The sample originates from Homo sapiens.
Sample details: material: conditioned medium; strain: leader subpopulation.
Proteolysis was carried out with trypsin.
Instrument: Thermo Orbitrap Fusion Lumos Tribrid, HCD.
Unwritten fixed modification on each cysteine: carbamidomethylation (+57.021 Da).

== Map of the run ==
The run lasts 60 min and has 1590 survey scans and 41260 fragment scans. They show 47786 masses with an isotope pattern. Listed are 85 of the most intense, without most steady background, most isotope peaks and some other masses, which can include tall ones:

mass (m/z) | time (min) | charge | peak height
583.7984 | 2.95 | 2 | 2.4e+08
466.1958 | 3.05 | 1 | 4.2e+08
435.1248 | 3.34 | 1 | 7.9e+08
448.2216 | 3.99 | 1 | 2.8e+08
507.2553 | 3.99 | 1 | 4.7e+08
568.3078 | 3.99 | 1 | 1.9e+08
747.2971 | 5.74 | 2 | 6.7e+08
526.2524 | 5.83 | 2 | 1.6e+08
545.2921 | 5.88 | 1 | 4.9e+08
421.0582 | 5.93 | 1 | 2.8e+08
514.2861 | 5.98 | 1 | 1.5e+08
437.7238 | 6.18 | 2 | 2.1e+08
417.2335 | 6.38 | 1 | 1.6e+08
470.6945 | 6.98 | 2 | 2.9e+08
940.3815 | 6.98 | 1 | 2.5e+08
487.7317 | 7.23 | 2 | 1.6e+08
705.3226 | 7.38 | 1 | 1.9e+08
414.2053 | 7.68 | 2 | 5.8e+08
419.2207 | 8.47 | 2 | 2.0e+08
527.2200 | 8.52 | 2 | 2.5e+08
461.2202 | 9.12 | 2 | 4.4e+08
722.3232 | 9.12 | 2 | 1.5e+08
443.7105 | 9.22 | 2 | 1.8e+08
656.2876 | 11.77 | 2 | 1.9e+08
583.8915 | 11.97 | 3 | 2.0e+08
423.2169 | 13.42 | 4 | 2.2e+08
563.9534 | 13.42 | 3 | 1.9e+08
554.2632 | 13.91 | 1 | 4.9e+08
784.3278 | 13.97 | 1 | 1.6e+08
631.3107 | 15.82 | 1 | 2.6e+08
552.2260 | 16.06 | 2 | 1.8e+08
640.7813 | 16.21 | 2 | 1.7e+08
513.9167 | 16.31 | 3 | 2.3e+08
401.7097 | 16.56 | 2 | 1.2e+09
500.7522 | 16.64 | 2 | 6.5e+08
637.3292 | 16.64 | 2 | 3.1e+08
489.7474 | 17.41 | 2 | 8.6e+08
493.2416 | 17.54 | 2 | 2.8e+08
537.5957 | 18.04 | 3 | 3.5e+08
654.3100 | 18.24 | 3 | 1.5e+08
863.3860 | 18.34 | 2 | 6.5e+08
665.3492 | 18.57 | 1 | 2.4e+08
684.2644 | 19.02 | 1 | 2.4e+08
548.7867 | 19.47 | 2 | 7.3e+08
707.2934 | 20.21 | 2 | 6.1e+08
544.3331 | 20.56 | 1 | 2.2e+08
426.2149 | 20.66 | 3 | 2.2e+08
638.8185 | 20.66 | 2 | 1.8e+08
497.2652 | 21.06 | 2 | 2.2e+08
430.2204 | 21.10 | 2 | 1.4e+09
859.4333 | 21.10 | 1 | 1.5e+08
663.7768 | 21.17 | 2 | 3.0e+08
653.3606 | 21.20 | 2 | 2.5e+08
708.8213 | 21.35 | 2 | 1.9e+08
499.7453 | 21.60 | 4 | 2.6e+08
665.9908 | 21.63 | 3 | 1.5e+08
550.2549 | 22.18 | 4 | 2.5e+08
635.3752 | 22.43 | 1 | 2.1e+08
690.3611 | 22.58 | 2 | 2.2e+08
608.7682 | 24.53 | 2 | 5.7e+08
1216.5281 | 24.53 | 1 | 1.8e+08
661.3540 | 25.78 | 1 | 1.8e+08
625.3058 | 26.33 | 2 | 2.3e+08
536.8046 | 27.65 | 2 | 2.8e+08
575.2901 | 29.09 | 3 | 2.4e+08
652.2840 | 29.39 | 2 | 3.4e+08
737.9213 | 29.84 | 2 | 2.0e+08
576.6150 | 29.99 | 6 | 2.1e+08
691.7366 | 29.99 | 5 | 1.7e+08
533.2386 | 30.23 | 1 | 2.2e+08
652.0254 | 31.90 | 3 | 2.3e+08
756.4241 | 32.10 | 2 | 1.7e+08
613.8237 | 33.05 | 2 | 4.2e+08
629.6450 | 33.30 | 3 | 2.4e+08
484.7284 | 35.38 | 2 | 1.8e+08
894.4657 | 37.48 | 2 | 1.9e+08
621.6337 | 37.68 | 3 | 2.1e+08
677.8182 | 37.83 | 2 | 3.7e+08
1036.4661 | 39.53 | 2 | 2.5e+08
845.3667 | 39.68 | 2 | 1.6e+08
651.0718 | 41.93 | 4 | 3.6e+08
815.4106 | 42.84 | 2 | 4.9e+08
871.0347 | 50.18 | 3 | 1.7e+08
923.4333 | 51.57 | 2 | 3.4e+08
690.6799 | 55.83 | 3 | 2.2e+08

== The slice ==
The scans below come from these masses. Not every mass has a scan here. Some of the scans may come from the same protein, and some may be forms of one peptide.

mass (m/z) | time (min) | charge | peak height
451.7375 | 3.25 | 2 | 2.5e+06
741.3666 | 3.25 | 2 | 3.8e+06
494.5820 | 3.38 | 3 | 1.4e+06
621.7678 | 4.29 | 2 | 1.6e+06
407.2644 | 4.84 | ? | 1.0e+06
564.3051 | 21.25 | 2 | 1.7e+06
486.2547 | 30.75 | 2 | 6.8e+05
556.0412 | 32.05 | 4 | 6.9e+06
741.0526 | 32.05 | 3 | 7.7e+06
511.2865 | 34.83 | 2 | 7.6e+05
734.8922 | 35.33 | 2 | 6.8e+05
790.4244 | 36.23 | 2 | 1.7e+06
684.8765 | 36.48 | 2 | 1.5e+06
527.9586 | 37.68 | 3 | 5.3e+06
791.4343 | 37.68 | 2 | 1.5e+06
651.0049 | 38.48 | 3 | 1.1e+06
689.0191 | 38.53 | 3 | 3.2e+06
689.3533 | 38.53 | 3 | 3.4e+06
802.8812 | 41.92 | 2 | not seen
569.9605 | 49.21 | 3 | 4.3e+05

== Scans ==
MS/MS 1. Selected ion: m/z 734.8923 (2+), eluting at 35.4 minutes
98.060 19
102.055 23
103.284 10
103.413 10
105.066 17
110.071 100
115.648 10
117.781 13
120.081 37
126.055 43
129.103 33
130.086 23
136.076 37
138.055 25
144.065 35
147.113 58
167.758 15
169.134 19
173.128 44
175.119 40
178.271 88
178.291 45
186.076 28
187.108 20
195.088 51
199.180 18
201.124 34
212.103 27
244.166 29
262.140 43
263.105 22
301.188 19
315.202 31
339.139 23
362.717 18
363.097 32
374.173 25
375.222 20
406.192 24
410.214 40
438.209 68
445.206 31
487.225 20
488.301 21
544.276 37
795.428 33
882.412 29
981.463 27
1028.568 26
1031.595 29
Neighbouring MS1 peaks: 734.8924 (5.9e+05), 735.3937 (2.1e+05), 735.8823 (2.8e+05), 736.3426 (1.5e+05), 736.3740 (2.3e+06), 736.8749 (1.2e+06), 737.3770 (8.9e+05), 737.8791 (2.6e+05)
Candidate sequences:
- HGSGVPFEAVILDK 99%
From: Calsyntenin-3 (CLSTN3, Q9BQT9)
Matched peaks: 110.071: imm(H); 438.209: b5; 147.113: y1; 195.088: b2; 262.140: y2; 410.214: a5; 544.276: internal-PFEAV; 120.081: imm(F); 129.103: y1-H2O; 445.206: internal-PFEA; 1031.595: y9; 882.412: b9; 981.463: b10; 374.173: internal-PFE; 406.192: b8++; 102.055: imm(E); 130.086: y1-NH3; 339.139: b4; 488.301: y4; 375.222: y3

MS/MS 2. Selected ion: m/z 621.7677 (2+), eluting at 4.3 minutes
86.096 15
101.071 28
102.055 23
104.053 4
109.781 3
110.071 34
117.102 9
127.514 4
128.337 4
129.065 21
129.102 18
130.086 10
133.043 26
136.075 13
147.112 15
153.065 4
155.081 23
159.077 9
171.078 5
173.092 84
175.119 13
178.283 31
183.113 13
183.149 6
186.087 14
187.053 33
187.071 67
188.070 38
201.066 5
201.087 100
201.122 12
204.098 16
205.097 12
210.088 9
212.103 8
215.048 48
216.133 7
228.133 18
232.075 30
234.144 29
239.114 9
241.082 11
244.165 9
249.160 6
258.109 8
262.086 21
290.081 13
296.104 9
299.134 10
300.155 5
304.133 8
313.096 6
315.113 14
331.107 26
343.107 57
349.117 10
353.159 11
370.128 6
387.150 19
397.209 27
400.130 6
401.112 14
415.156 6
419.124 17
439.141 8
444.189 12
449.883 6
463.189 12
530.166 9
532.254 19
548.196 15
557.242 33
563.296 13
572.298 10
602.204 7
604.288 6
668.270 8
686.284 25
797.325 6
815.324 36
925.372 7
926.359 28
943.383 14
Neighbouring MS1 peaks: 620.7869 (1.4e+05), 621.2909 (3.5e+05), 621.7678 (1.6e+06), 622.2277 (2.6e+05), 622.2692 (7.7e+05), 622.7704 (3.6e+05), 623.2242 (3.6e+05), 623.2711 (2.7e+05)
Candidate sequences:
- AEVQEECYSK 99%
From: Stanniocalcin-1 (STC1, P52823)
Matched peaks: 201.087: b2; 173.092: a2; 815.324: y6; 557.242: y4; 234.144: y2; 926.359: y7-NH3; 101.071: imm(Q); 397.209: y3; 133.043: imm(C(cam)); 686.284: y5; 102.055: imm(E); 387.150: internal-QEE; 129.102: y1-H2O; 419.124: internal-EEC; 147.112: y1; 401.112: internal-EEC-H2O; 943.383: y7; 136.075: imm(Y); 463.189: y7-H2O++; 130.086: y1-NH3; 668.270: y5-H2O; 925.372: y7-H2O; 216.133: y2-H2O; 797.325: y6-H2O; 300.155: b3

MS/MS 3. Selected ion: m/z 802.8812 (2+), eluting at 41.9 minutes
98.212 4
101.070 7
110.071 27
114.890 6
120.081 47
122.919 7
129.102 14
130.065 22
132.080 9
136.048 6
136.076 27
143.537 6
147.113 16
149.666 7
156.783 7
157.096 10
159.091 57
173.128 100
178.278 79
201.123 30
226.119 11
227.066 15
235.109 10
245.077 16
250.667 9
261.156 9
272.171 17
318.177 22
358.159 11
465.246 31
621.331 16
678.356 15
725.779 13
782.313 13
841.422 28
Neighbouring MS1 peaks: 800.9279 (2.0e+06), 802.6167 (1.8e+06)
Candidate sequences:
- SIEDFTAYGGVFGNK 99%
From: V-type proton ATPase subunit S1 (ATP6AP1, Q15904)
Matched peaks: 173.128: a2; 120.081: imm(F); 465.246: y4; 201.123: b2; 841.422: y8; 136.076: imm(Y); 318.177: y3; 621.331: y6; 245.077: internal-ED; 147.113: y1; 678.356: y7; 227.066: internal-ED-H2O; 129.102: y1-H2O; 358.159: internal-IED; 235.109: internal-AY; 157.096: internal-GV; 261.156: y2

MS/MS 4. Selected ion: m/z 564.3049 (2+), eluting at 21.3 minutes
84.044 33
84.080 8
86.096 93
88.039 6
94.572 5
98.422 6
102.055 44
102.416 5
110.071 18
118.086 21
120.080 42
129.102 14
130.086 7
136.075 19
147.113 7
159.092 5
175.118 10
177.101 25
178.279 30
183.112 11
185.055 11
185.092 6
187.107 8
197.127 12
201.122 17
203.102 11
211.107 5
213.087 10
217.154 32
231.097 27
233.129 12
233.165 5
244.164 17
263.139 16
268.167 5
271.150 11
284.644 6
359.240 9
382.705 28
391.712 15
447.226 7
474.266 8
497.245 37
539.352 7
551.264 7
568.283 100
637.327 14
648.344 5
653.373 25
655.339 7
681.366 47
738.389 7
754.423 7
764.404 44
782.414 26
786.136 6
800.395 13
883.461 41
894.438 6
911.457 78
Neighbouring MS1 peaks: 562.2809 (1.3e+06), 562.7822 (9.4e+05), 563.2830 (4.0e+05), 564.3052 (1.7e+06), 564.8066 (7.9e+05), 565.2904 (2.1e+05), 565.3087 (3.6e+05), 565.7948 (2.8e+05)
Candidate sequences:
- RNPEAITEVV 99%
From: Stanniocalcin-1 (STC1, P52823)
Matched peaks: 568.283: b5; 86.096: imm(L/I); 911.457: b8; 681.366: b6; 764.404: b7-H2O; 102.055: imm(E); 883.461: a8; 497.245: b4; 84.044: imm(E-H2O); 217.154: y2; 382.705: b7-H2O++; 231.097: internal-TE; 782.414: b7; 653.373: a6; 118.086: y1; 391.712: b7++; 203.102: internal-TE-CO; 271.150: b2; 213.087: internal-TE-H2O; 754.423: a7; 447.226: b8-H2O++; 284.644: b5++; 894.438: b8-NH3

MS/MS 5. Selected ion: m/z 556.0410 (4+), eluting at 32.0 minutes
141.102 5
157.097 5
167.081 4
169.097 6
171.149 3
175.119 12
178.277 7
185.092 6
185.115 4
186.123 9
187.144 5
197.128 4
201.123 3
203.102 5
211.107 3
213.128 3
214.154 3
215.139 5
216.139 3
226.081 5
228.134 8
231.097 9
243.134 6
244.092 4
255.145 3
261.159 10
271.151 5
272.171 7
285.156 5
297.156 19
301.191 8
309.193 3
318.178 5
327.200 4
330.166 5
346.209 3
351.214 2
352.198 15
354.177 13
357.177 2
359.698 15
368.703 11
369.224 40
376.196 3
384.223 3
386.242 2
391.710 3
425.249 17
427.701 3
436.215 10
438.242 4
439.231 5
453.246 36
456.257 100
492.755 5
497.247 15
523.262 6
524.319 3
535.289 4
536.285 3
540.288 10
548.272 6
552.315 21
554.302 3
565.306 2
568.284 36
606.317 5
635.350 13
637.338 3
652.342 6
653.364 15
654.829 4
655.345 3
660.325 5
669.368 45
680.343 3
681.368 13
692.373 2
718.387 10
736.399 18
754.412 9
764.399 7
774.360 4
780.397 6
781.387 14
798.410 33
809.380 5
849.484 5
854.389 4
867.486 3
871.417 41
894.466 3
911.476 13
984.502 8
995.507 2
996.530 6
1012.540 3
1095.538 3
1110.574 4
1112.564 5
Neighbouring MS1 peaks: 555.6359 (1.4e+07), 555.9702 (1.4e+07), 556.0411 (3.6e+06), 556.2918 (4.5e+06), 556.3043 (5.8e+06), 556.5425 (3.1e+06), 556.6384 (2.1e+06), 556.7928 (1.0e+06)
Against scan 4, the neutral mass is about 1093.54 Da heavier. The peaks in common include that scan's b2, b4, b5, b6 and b7++.
Candidate sequences:
- RNPEAITEVVQLPNHFSNR 99%
From: Stanniocalcin-1 (STC1, P52823)
Matched peaks: 871.417: y7; 453.246: internal-QLPN; 568.284: b5; 497.247: b4; 681.368: b6; 175.119: y1; 540.288: a5; 436.215: y7++; 984.502: y8; 764.399: b7-H2O; 523.262: y4; 548.272: y9-NH3++; 492.755: y8++; 1112.564: y9; 330.166: internal-TEV; 271.151: b2; 606.317: y10++; 660.325: y5; 854.389: y7-NH3; 774.360: y6; 427.701: y7-NH3++; 1095.538: y9-NH3; 376.196: y3; 391.710: b7++

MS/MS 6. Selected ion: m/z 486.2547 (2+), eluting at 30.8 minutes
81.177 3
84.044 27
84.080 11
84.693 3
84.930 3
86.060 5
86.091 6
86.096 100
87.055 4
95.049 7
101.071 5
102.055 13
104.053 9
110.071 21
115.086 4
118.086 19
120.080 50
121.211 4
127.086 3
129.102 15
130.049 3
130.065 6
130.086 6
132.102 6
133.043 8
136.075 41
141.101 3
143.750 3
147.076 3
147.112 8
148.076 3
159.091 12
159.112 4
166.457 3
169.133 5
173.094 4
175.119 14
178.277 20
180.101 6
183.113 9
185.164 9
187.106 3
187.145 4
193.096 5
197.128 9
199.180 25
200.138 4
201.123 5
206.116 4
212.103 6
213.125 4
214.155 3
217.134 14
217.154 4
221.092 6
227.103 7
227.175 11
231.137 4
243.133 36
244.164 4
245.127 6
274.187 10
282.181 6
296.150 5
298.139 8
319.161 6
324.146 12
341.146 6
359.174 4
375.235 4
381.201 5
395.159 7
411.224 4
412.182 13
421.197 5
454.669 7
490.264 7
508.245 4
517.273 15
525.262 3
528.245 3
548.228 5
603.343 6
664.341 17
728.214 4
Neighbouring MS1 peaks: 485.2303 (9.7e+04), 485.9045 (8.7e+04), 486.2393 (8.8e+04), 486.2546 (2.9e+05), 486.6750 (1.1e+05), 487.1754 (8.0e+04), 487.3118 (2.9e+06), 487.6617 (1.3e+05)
Against scan 4, the neutral mass is about 156.10 Da lighter. The peaks in common include that scan's y1 and y2. Shifted by that mass: that scan's b4 to 341.146 (b3 here), b5 to 412.182 (b4 here), b6 to 525.262 (b5 here).
Candidate sequences:
- NPEAITEVV 75%
From: Stanniocalcin-1 (STC1, P52823), if the peptide is right
Matched peaks: 86.096: imm(L/I); 84.044: imm(E-H2O); 118.086: y1; 102.055: imm(E); 412.182: b4; 298.139: internal-PEA; 395.159: b4-NH3; 212.103: b2; 341.146: b3; 508.245: b5-NH3; 87.055: a1; 411.224: internal-PEAI; 217.154: y2; 525.262: b5

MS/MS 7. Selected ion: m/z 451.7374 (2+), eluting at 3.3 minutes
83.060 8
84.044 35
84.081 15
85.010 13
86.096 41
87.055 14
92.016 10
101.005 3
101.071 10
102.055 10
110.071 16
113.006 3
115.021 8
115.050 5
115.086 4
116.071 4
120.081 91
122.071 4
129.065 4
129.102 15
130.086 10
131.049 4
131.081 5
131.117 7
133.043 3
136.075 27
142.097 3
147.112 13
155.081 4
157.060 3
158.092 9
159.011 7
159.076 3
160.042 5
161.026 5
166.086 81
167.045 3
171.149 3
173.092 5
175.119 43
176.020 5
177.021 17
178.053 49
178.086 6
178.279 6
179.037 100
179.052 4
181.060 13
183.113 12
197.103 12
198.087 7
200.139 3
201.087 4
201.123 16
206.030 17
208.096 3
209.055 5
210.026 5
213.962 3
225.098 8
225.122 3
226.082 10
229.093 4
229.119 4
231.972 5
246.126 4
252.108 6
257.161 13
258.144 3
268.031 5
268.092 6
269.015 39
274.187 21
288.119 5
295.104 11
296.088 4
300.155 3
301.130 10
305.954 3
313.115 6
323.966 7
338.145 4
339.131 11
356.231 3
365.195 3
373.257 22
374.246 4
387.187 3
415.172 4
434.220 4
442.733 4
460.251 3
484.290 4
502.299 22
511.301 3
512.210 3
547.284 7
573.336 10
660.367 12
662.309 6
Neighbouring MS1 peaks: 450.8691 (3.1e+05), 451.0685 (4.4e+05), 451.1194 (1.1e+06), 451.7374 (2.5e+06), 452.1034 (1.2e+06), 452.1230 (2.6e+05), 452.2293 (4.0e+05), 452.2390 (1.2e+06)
Candidate sequences:
- QNSAEVVR 99%
From: Stanniocalcin-1 (STC1, P52823)
Matched peaks: 175.119: y1; 84.044: imm(E-H2O); 502.299: y4; 373.257: y3; 274.187: y2; 87.055: imm(N); 257.161: y2-NH3; 660.367: y6; 102.055: imm(E); 226.082: b2-NH3; 573.336: y5; 101.071: a1; 158.092: y1-NH3; 225.098: b2-H2O; 313.115: b3-NH3; 442.733: p-H2O++; 484.290: y4-H2O; 512.210: b5-H2O; 356.231: y3-NH3

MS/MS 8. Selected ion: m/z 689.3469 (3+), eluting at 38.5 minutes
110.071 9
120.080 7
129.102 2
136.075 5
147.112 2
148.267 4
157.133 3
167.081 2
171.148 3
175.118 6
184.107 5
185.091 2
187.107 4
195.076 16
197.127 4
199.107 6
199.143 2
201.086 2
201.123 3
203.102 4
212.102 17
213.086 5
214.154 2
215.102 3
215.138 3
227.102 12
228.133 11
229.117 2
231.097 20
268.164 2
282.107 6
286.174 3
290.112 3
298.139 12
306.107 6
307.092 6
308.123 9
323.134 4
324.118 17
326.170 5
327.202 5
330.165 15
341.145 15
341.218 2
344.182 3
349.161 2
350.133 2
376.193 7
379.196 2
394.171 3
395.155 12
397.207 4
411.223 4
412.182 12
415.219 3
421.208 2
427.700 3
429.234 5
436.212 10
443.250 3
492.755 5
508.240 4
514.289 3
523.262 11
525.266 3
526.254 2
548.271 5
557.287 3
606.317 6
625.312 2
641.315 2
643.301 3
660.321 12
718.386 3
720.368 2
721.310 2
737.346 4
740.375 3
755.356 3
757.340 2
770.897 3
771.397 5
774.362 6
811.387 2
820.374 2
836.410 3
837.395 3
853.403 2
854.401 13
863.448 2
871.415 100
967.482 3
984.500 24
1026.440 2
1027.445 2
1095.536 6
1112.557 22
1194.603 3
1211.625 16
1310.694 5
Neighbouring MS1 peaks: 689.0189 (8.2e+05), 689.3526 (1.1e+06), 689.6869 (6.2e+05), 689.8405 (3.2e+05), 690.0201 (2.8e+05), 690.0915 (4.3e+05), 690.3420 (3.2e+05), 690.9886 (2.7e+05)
Candidate sequences:
- NPEAITEVVQLPNHFSNR picked at isotope +1 55%
From: Stanniocalcin-1 (STC1, P52823), if the peptide is right
Matched peaks: 871.415: y7; 984.500: y8; 1112.557: y9; 231.097: internal-TE; 324.118: b3-NH3; 212.102: b2; 1211.625: y10; 195.076: b2-NH3; 330.165: internal-TEV; 341.145: b3; 854.401: y7-H2O 13C; 298.139: internal-PEA; 660.321: y5; 412.182: b4; 395.155: b4-NH3; 227.102: internal-PE; 523.262: y4; 228.133: internal-VQ; 436.212: y7++; 110.071: imm(H); 120.080: imm(F); 376.193: y3; 1095.536: y9-NH3; 774.362: y6; 175.118: y1; 199.107: internal-PE-CO; 606.317: y10++; 548.271: y9-NH3++; 326.170: internal-ITE-H2O; 429.234: internal-TEVV; 1310.694: y11; 184.107: a2; 213.086: internal-TE-H2O; 327.202: internal-VVQ; 771.397: y13++ 13C; 492.755: y8++; 197.127: internal-IT-H2O; 203.102: internal-TE-CO; 411.223: internal-PEAI; 737.346: b7-H2O; 508.240: b5-NH3; 323.134: b3-H2O; 770.897: y13++; 755.356: b7; 525.266: b5; 427.700: y7-NH3++; 443.250: internal-ITEV; 344.182: internal-ITE; 394.171: b4-H2O; 1194.603: y10-NH3; 201.123: internal-EV-CO; 836.410: b8-H2O; 286.174: internal-AIT; 171.148: internal-VV-CO; 215.138: internal-IT; 837.395: b8-NH3; 415.219: internal-EAIT; 201.086: internal-EA; 757.340: y6-NH3; 229.117: internal-EV; 268.164: internal-AIT-H2O; 199.143: internal-VV; 641.315: internal-PEAITE; 341.218: internal-VQL; 349.161: internal-PNH; 720.368: y12++; 853.403: y7-H2O

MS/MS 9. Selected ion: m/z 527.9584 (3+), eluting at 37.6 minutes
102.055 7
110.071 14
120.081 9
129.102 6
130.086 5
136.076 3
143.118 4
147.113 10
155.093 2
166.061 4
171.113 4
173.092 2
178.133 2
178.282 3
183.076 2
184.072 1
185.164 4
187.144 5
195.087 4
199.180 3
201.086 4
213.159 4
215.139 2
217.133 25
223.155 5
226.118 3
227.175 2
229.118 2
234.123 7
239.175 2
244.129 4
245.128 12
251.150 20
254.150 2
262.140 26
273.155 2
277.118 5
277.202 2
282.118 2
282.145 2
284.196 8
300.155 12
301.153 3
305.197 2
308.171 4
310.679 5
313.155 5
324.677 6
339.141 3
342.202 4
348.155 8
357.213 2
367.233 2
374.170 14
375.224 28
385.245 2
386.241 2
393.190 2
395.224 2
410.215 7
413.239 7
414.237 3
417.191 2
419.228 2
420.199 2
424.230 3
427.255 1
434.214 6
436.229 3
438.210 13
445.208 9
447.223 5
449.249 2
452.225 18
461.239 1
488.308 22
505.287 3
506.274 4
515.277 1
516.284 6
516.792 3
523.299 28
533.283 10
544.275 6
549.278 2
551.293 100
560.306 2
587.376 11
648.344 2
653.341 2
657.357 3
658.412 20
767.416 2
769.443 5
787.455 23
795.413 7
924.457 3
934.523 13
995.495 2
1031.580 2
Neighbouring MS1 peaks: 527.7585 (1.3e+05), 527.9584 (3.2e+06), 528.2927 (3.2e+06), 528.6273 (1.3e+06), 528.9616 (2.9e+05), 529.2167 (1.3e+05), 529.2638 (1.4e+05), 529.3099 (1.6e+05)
Against scan 1, this peptide measures about 113.08 Da heavier. Recurring here: that scan's y1, y2, y3, y4 and y9. Shifted by that mass: that scan's b2 to 308.171 (b3 here), b4 to 452.225 (b5 here), b5 to 551.293 (b6 here), b9 to 995.495 (b10 here).
Candidate sequences:
- LHGSGVPFEAVILDK 99%
From: Calsyntenin-3 (CLSTN3, Q9BQT9)
Matched peaks: 551.293: b6; 375.224: y3; 523.299: a6; 262.140: y2; 217.133: internal-PF-CO; 787.455: y7; 488.308: y4; 251.150: b2; 658.412: y6; 452.225: b5; 110.071: imm(H); 374.170: internal-PFE; 934.523: y8; 245.128: internal-PF; 300.155: internal-EAV; 587.376: y5; 147.113: y1; 533.283: b6-H2O; 120.081: imm(F); 445.208: internal-PFEA; 284.196: internal-AVI; 348.155: internal-FEA; 102.055: imm(E); 795.413: b8; 413.239: internal-EAVI; 129.102: y1-H2O; 324.677: b7++; 434.214: b5-H2O; 544.275: internal-PFEAV; 277.118: internal-FE; 447.223: internal-FEAV; 130.086: y1-NH3; 223.155: a2; 769.443: y7-H2O; 185.164: internal-VI-CO; 195.087: internal-HG; 308.171: b3; 201.086: internal-EA; 342.202: internal-ILD; 171.113: internal-AV; 143.118: internal-AV-CO; 244.129: y2-H2O; 213.159: internal-VI; 339.141: internal-HGSG; 424.230: a5; 199.180: internal-IL-CO; 924.457: b9; 657.357: y13-H2O++; 995.495: b10; 282.145: internal-EAV-H2O; 648.344: b7; 183.076: internal-EA-H2O; 767.416: a8; 254.150: internal-GVP; 357.213: y3-H2O; 227.175: internal-IL; 229.118: internal-LD; 173.092: internal-EA-CO; 1031.580: y9; 282.118: internal-HGS

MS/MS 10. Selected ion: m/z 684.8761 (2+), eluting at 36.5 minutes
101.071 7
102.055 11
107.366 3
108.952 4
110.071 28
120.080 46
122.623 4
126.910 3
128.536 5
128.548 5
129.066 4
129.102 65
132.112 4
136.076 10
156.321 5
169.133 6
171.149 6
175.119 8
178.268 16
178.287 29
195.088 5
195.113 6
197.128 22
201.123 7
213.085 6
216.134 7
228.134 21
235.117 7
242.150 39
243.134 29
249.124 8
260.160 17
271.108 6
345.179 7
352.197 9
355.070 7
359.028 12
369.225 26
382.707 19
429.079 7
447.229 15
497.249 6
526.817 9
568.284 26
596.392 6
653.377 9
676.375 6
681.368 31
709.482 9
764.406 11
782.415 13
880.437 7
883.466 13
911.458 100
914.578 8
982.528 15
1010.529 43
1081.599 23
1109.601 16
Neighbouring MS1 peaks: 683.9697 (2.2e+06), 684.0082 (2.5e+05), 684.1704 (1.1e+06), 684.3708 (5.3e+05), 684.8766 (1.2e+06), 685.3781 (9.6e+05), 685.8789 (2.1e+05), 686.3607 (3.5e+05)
Against scan 4, this peptide measures about 241.14 Da heavier. Shared peaks include scan 4's b4, b5, b6, b7 and b8.
Candidate sequences:
- RNPEAITEVVQL 99%
From: Stanniocalcin-1 (STC1, P52823)
Matched peaks: 911.458: b8; 1010.529: b9; 242.150: y2-H2O; 681.368: b6; 243.134: y2-NH3; 568.284: b5; 1081.599: a10; 382.707: b7-H2O++; 260.160: y2; 1109.601: b10; 447.229: b8-H2O++; 982.528: a9; 883.466: a8; 782.415: b7; 102.055: imm(E); 764.406: b7-H2O; 653.377: a6; 101.071: imm(Q); 497.249: b4

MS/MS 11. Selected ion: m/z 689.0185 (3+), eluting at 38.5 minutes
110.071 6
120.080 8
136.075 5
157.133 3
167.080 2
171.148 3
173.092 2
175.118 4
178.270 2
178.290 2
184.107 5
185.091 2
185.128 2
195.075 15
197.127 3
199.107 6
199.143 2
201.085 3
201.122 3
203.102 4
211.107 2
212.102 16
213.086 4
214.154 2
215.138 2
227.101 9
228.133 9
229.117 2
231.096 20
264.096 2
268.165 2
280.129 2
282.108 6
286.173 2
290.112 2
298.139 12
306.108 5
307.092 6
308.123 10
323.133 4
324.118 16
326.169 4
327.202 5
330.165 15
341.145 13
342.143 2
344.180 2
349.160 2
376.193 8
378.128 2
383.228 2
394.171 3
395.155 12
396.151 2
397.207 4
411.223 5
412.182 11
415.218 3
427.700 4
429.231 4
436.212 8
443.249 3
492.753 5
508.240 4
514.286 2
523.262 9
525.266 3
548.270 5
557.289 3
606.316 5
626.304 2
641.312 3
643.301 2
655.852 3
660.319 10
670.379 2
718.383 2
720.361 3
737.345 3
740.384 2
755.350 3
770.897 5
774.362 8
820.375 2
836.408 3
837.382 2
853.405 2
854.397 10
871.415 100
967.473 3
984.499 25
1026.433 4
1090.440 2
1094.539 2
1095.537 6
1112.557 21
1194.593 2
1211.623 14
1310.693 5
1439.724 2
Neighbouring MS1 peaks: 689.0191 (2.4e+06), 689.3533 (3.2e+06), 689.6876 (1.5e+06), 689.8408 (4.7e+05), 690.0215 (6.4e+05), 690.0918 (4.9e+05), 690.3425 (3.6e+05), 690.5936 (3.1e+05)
Relative to scan 5, this peptide measures about 156.10 Da lighter. Recurring here: that scan's y5, y6, y7, y7++, y8, y8++, y9 and y10++. Moved by the same mass: scan 5's b4 to 341.145 (b3 here), b5 to 412.182 (b4 here), b6 to 525.266 (b5 here).
Candidate sequences:
- NPEAITEVVQLPNHFSNR 99%
From: Stanniocalcin-1 (STC1, P52823)
Matched peaks: 871.415: y7; 984.499: y8; 1112.557: y9; 231.096: internal-TE; 212.102: b2; 324.118: b3-NH3; 195.075: b2-NH3; 330.165: internal-TEV; 1211.623: y10; 341.145: b3; 395.155: b4-NH3; 298.139: internal-PEA; 412.182: b4; 660.319: y5; 227.101: internal-PE; 523.262: y4; 228.133: internal-VQ; 120.080: imm(F); 436.212: y7++; 774.362: y6; 376.193: y3; 110.071: imm(H); 1095.537: y9-NH3; 199.107: internal-PE-CO; 184.107: a2; 606.316: y10++; 1310.693: y11; 548.270: y9-NH3++; 770.897: y13++; 327.202: internal-VVQ; 492.753: y8++; 411.223: internal-PEAI; 429.231: internal-TEVV; 213.086: internal-TE-H2O; 427.700: y7-NH3++; 203.102: internal-TE-CO; 508.240: b5-NH3; 326.169: internal-ITE-H2O; 323.133: b3-H2O; 175.118: y1; 755.350: b7; 197.127: internal-IT-H2O; 443.249: internal-ITEV; 737.345: b7-H2O; 525.266: b5; 967.473: y8-NH3; 655.852: y11++; 836.408: b8-H2O; 394.171: b4-H2O; 415.218: internal-EAIT; 201.085: internal-EA; 157.133: internal-AI-CO; 171.148: internal-VV-CO; 201.122: internal-EV-CO; 641.312: internal-PEAITE; 853.405: y7-H2O; 344.180: internal-ITE; 215.138: internal-IT; 280.129: internal-PEA-H2O; 1439.724: y12; 268.165: internal-AIT-H2O; 185.128: internal-AI; 1094.539: y9-H2O; 1194.593: y10-NH3; 229.117: internal-EV; 199.143: internal-VV; 349.160: internal-PNH; 173.092: internal-EA-CO; 286.173: internal-AIT; 211.107: internal-EV-H2O

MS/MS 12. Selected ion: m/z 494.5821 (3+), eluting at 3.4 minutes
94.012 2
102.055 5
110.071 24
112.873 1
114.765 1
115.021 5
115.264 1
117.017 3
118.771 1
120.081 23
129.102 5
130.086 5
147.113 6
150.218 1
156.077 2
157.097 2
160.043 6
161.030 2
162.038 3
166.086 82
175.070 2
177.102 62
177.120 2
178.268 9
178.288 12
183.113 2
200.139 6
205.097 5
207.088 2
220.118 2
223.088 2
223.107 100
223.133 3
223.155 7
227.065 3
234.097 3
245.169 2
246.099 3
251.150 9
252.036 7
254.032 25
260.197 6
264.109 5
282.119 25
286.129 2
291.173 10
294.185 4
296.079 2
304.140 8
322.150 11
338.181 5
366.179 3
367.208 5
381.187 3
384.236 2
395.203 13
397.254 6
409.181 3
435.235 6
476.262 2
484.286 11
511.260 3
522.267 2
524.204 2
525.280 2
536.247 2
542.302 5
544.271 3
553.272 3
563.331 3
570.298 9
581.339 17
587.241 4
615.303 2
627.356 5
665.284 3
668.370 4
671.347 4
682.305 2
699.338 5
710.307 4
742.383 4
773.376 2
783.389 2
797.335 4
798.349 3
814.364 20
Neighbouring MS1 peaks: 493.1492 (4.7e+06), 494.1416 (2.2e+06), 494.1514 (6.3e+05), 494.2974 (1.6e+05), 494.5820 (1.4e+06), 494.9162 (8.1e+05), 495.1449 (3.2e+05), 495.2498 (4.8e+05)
Candidate sequences:
- NLRGEEDSPSHIK 99%
From: Stanniocalcin-1 (STC1, P52823)
Matched peaks: 110.071: imm(H); 814.364: b7; 581.339: y5; 322.150: internal-PSH; 484.286: y4; 291.173: y5++; 570.298: b5; 304.140: internal-PSH-H2O; 147.113: y1; 260.197: y2; 397.254: y3; 200.139: a2; 435.235: internal-PSHI; 367.208: b3-NH3; 699.338: b6; 542.302: a5; 130.086: y1-NH3; 338.181: internal-SHI; 102.055: imm(E); 129.102: y1-H2O; 797.335: b7-NH3; 668.370: y6; 671.347: a6; 563.331: y5-H2O; 553.272: b5-NH3; 409.181: internal-SPSH; 783.389: y7; 384.236: b3

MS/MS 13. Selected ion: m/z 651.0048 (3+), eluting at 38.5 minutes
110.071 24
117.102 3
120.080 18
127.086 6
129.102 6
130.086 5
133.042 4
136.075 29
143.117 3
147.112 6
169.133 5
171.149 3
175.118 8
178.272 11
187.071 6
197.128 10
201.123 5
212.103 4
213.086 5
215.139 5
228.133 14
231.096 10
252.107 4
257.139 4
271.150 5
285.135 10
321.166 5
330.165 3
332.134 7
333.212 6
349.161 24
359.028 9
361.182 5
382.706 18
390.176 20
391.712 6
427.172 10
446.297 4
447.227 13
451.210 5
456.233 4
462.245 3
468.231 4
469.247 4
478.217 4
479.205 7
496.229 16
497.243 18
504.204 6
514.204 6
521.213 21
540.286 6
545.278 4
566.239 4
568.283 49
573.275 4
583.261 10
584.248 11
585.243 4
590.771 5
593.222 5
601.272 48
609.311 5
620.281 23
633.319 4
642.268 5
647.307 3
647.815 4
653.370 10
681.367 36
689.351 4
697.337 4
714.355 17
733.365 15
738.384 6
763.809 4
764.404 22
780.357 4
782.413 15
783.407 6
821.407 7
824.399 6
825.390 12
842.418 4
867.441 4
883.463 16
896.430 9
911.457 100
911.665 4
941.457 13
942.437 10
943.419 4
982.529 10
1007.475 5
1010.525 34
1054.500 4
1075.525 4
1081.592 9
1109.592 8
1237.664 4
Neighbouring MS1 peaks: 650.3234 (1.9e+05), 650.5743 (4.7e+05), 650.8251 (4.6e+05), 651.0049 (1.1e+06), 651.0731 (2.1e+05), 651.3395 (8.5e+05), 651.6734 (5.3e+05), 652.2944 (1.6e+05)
Compared with scan 5, this peptide measures about 270.14 Da lighter. The peaks in common include that scan's b2, b4, b5, b6 and b7++. Shifted by that mass: that scan's y5 to 390.176 (y3 here), y7 to 601.272 (y5 here), y8 to 714.355 (y6 here), y9 to 842.418 (y7 here).
Candidate sequences:
- RNPEAITEVVQLPNHFS 99%
From: Stanniocalcin-1 (STC1, P52823)
Matched peaks: 911.457: b8; 568.283: b5; 601.272: y5; 681.367: b6; 1010.525: b9; 349.161: internal-PNH; 110.071: imm(H); 764.404: b7-H2O; 390.176: y3; 120.080: imm(F); 497.243: b4; 382.706: b7-H2O++; 714.355: y6; 883.463: a8; 496.229: internal-PNHF; 782.413: b7; 228.133: internal-VQ; 447.227: b8-H2O++; 825.390: y7-NH3; 584.248: y5-NH3; 231.096: internal-TE; 982.529: a9; 653.370: a6; 197.128: internal-IT-H2O; 285.135: internal-HF; 583.261: y5-H2O; 1081.592: a10; 1109.592: b10; 391.712: b7++; 540.286: a5; 824.399: y7-H2O; 783.407: y14-H2O++; 213.086: internal-TE-H2O; 271.150: b2; 215.139: internal-IT; 212.103: internal-NP; 469.247: a4; 456.233: b8++; 842.418: y7; 257.139: internal-HF-CO; 252.107: internal-NH; 462.245: internal-LPNH; 330.165: internal-TEV

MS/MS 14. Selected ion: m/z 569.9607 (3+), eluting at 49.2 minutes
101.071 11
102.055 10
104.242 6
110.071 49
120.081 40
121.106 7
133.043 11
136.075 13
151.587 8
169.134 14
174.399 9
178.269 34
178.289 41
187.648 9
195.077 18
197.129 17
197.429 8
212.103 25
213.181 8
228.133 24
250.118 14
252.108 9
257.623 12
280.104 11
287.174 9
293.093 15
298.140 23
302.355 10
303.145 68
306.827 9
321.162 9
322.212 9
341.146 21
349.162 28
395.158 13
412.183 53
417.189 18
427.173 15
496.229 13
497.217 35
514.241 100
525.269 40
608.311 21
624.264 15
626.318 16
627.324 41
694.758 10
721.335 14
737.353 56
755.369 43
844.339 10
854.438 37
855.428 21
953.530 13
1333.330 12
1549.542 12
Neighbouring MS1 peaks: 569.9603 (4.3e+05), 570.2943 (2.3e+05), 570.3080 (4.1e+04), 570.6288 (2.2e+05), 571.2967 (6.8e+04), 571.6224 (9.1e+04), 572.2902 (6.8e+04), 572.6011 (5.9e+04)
Compared with scan 11, this peptide measures about 357.17 Da lighter. Recurring here: scan 11's b2, b3, b4 and b5. Moved by the same mass, divided by the ion's charge: that scan's y5 to 303.145 (y2 here), y6 to 417.189 (y3 here), y7 to 514.241 (y4 here), y7++ to 257.623 (y4++ here), y8 to 627.324 (y5 here).
Candidate sequences:
- NPEAITEVVQLPNHF 95%
From: Stanniocalcin-1 (STC1, P52823)
Matched peaks: 514.241: y4; 303.145: y2; 737.353: b7-H2O; 412.183: b4; 110.071: imm(H); 755.369: b7; 627.324: y5; 120.081: imm(F); 525.269: b5; 854.438: b8; 497.217: y4-NH3; 349.162: internal-PNH; 212.103: b2; 228.133: internal-VQ; 298.140: internal-PEA; 341.146: b3; 608.311: b6-H2O; 195.077: b2-NH3; 417.189: y3; 626.318: b6; 395.158: b4-NH3; 496.229: y4-H2O; 953.530: y8; 257.623: y4++; 101.071: imm(Q); 102.055: imm(E); 252.108: internal-NH

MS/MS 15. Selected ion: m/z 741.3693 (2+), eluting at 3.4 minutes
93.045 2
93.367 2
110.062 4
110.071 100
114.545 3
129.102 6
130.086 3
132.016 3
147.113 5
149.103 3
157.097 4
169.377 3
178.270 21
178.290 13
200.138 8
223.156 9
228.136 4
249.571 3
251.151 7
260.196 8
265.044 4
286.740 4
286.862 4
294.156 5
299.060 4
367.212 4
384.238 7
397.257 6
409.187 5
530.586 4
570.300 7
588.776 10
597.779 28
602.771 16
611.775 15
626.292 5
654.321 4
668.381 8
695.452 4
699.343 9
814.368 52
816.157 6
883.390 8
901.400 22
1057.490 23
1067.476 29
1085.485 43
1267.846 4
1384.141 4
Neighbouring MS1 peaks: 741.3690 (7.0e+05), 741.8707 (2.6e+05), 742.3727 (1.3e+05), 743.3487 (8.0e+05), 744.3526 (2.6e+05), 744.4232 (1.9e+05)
Same neutral mass as scan 12, at another charge and at about the same time. Recurring here: that scan's b3, b5, b6, b7, y1, y2, y3 and y6.
Candidate sequences:
- NLRGEEDSPSHIK 99%
From: Stanniocalcin-1 (STC1, P52823)
Matched peaks: 110.071: imm(H); 814.368: b7; 1085.485: b10; 1067.476: b10-H2O; 1057.490: a10; 901.400: b8; 602.771: b11-H2O++; 611.775: b11++; 223.156: internal-HI-CO; 699.343: b6; 200.138: a2; 260.196: y2; 883.390: b8-H2O; 668.381: y6; 384.238: b3; 570.300: b5; 251.151: internal-HI; 129.102: y1-H2O; 397.257: y3; 147.113: y1; 367.212: b3-NH3; 228.136: b2; 130.086: y1-NH3

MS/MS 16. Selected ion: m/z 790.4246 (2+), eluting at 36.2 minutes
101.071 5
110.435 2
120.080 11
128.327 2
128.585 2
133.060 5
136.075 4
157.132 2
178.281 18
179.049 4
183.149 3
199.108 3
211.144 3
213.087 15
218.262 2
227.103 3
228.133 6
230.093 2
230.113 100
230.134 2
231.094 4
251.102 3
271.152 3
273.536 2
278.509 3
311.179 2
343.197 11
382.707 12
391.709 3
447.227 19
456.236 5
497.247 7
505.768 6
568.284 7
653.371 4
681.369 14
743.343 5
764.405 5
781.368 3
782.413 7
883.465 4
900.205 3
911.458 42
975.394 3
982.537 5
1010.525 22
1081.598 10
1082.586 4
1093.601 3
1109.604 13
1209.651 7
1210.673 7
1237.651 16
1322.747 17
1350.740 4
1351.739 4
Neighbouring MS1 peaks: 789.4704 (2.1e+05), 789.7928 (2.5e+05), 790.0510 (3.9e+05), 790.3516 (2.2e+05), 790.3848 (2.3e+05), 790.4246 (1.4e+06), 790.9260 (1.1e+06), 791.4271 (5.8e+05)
Against scan 10, the neutral mass is about 211.10 Da heavier. Recurring here: that scan's b4, b5, b6, b7, b8, b9 and b10.
Candidate sequences:
- RNPEAITEVVQLPN 99%
From: Stanniocalcin-1 (STC1, P52823)
Matched peaks: 230.113: y2; 911.458: b8; 1010.525: b9; 447.227: b8-H2O++; 1322.747: a12; 1237.651: b11; 213.087: y2-NH3; 681.369: b6; 1109.604: b10; 382.707: b7-H2O++; 343.197: y3; 1081.598: a10; 497.247: b4; 1209.651: a11; 568.284: b5; 782.413: b7; 505.768: b9++; 228.133: internal-VQ; 456.236: b8++; 982.537: a9; 101.071: imm(Q); 133.060: y1; 764.405: b7-H2O; 653.371: a6; 1351.739: b12 13C; 1350.740: b12; 883.465: a8; 211.144: internal-LP; 227.103: internal-PE; 271.152: b2; 183.149: internal-LP-CO; 391.709: b7++; 199.108: internal-PE-CO

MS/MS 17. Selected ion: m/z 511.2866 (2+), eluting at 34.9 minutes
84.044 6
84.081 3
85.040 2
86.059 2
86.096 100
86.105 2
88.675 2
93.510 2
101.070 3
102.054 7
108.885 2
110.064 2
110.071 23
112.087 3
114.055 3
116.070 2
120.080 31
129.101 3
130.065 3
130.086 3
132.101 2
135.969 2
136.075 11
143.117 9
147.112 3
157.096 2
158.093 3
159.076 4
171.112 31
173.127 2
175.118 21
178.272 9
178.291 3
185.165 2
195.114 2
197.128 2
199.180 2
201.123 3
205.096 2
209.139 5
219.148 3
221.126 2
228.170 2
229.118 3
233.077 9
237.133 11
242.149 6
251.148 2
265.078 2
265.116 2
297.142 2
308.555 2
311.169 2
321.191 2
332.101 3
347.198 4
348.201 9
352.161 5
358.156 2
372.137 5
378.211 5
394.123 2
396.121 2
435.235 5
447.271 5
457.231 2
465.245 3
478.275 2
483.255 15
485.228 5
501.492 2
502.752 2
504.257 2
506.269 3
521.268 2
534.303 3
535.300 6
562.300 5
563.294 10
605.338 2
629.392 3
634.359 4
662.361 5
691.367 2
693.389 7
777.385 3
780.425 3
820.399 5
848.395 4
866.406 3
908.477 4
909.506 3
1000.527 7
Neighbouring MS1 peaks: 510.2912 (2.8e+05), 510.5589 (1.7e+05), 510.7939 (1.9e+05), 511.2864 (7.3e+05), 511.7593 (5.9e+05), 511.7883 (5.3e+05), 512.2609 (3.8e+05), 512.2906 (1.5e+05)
Candidate sequences:
- LGASPLHVDL 99%
From: V-type proton ATPase subunit S1 (ATP6AP1, Q15904)
Matched peaks: 86.096: imm(L/I); 171.112: b2; 110.071: imm(H); 483.255: y4; 348.201: internal-PLH; 143.117: a2; 693.389: y6; 242.149: b3; 435.235: internal-SPLH; 352.161: internal-HVD; 562.300: internal-PLHVD; 447.271: internal-PLHV; 347.198: y6++; 908.477: y9; 780.425: y7; 465.245: y4-H2O; 229.118: y2-H2O; 132.101: y1; 311.169: b4-H2O

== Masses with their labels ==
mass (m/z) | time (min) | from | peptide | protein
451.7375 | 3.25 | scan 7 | QNSAEVVR | STC1
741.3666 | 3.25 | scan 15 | NLRGEEDSPSHIK | STC1
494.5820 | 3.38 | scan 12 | NLRGEEDSPSHIK | STC1
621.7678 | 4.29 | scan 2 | AEVQEECYSK | STC1
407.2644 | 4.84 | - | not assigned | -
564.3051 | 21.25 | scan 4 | RNPEAITEVV | STC1
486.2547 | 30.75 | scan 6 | NPEAITEVV (uncertain) | STC1, if the peptide is right
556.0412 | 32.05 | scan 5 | RNPEAITEVVQLPNHFSNR | STC1
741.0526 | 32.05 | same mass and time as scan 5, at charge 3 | RNPEAITEVVQLPNHFSNR | STC1
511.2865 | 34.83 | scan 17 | LGASPLHVDL | ATP6AP1
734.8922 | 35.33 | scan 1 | HGSGVPFEAVILDK | CLSTN3
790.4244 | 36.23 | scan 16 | RNPEAITEVVQLPN | STC1
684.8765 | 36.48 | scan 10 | RNPEAITEVVQL | STC1
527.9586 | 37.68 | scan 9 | LHGSGVPFEAVILDK | CLSTN3
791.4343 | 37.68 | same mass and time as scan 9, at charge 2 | LHGSGVPFEAVILDK | CLSTN3
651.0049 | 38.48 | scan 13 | RNPEAITEVVQLPNHFS | STC1
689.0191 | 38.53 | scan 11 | NPEAITEVVQLPNHFSNR | STC1
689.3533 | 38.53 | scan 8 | NPEAITEVVQLPNHFSNR picked at isotope +1 (uncertain) | STC1, if the peptide is right
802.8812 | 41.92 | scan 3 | SIEDFTAYGGVFGNK | ATP6AP1
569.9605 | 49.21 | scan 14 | NPEAITEVVQLPNHF | STC1

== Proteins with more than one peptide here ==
- Scans 1 and 9: 2 peptides of Calsyntenin-3 (CLSTN3, Q9BQT9). These scans cover residues 70-84 of its 956 residues.
- Scans 2, 4, 5, 7, 10, 11, 12, 13, 14, 15 and 16: 10 peptides of Stanniocalcin-1 (STC1, P52823). These scans cover residues 37-44, 122-131, 140-158 and 228-240 of its 247 residues. Scans 6 and 8 may belong here too.
- Scans 3 and 17: 2 peptides of V-type proton ATPase subunit S1 (ATP6AP1, Q15904). These scans cover residues 98-112 and 152-161 of its 470 residues.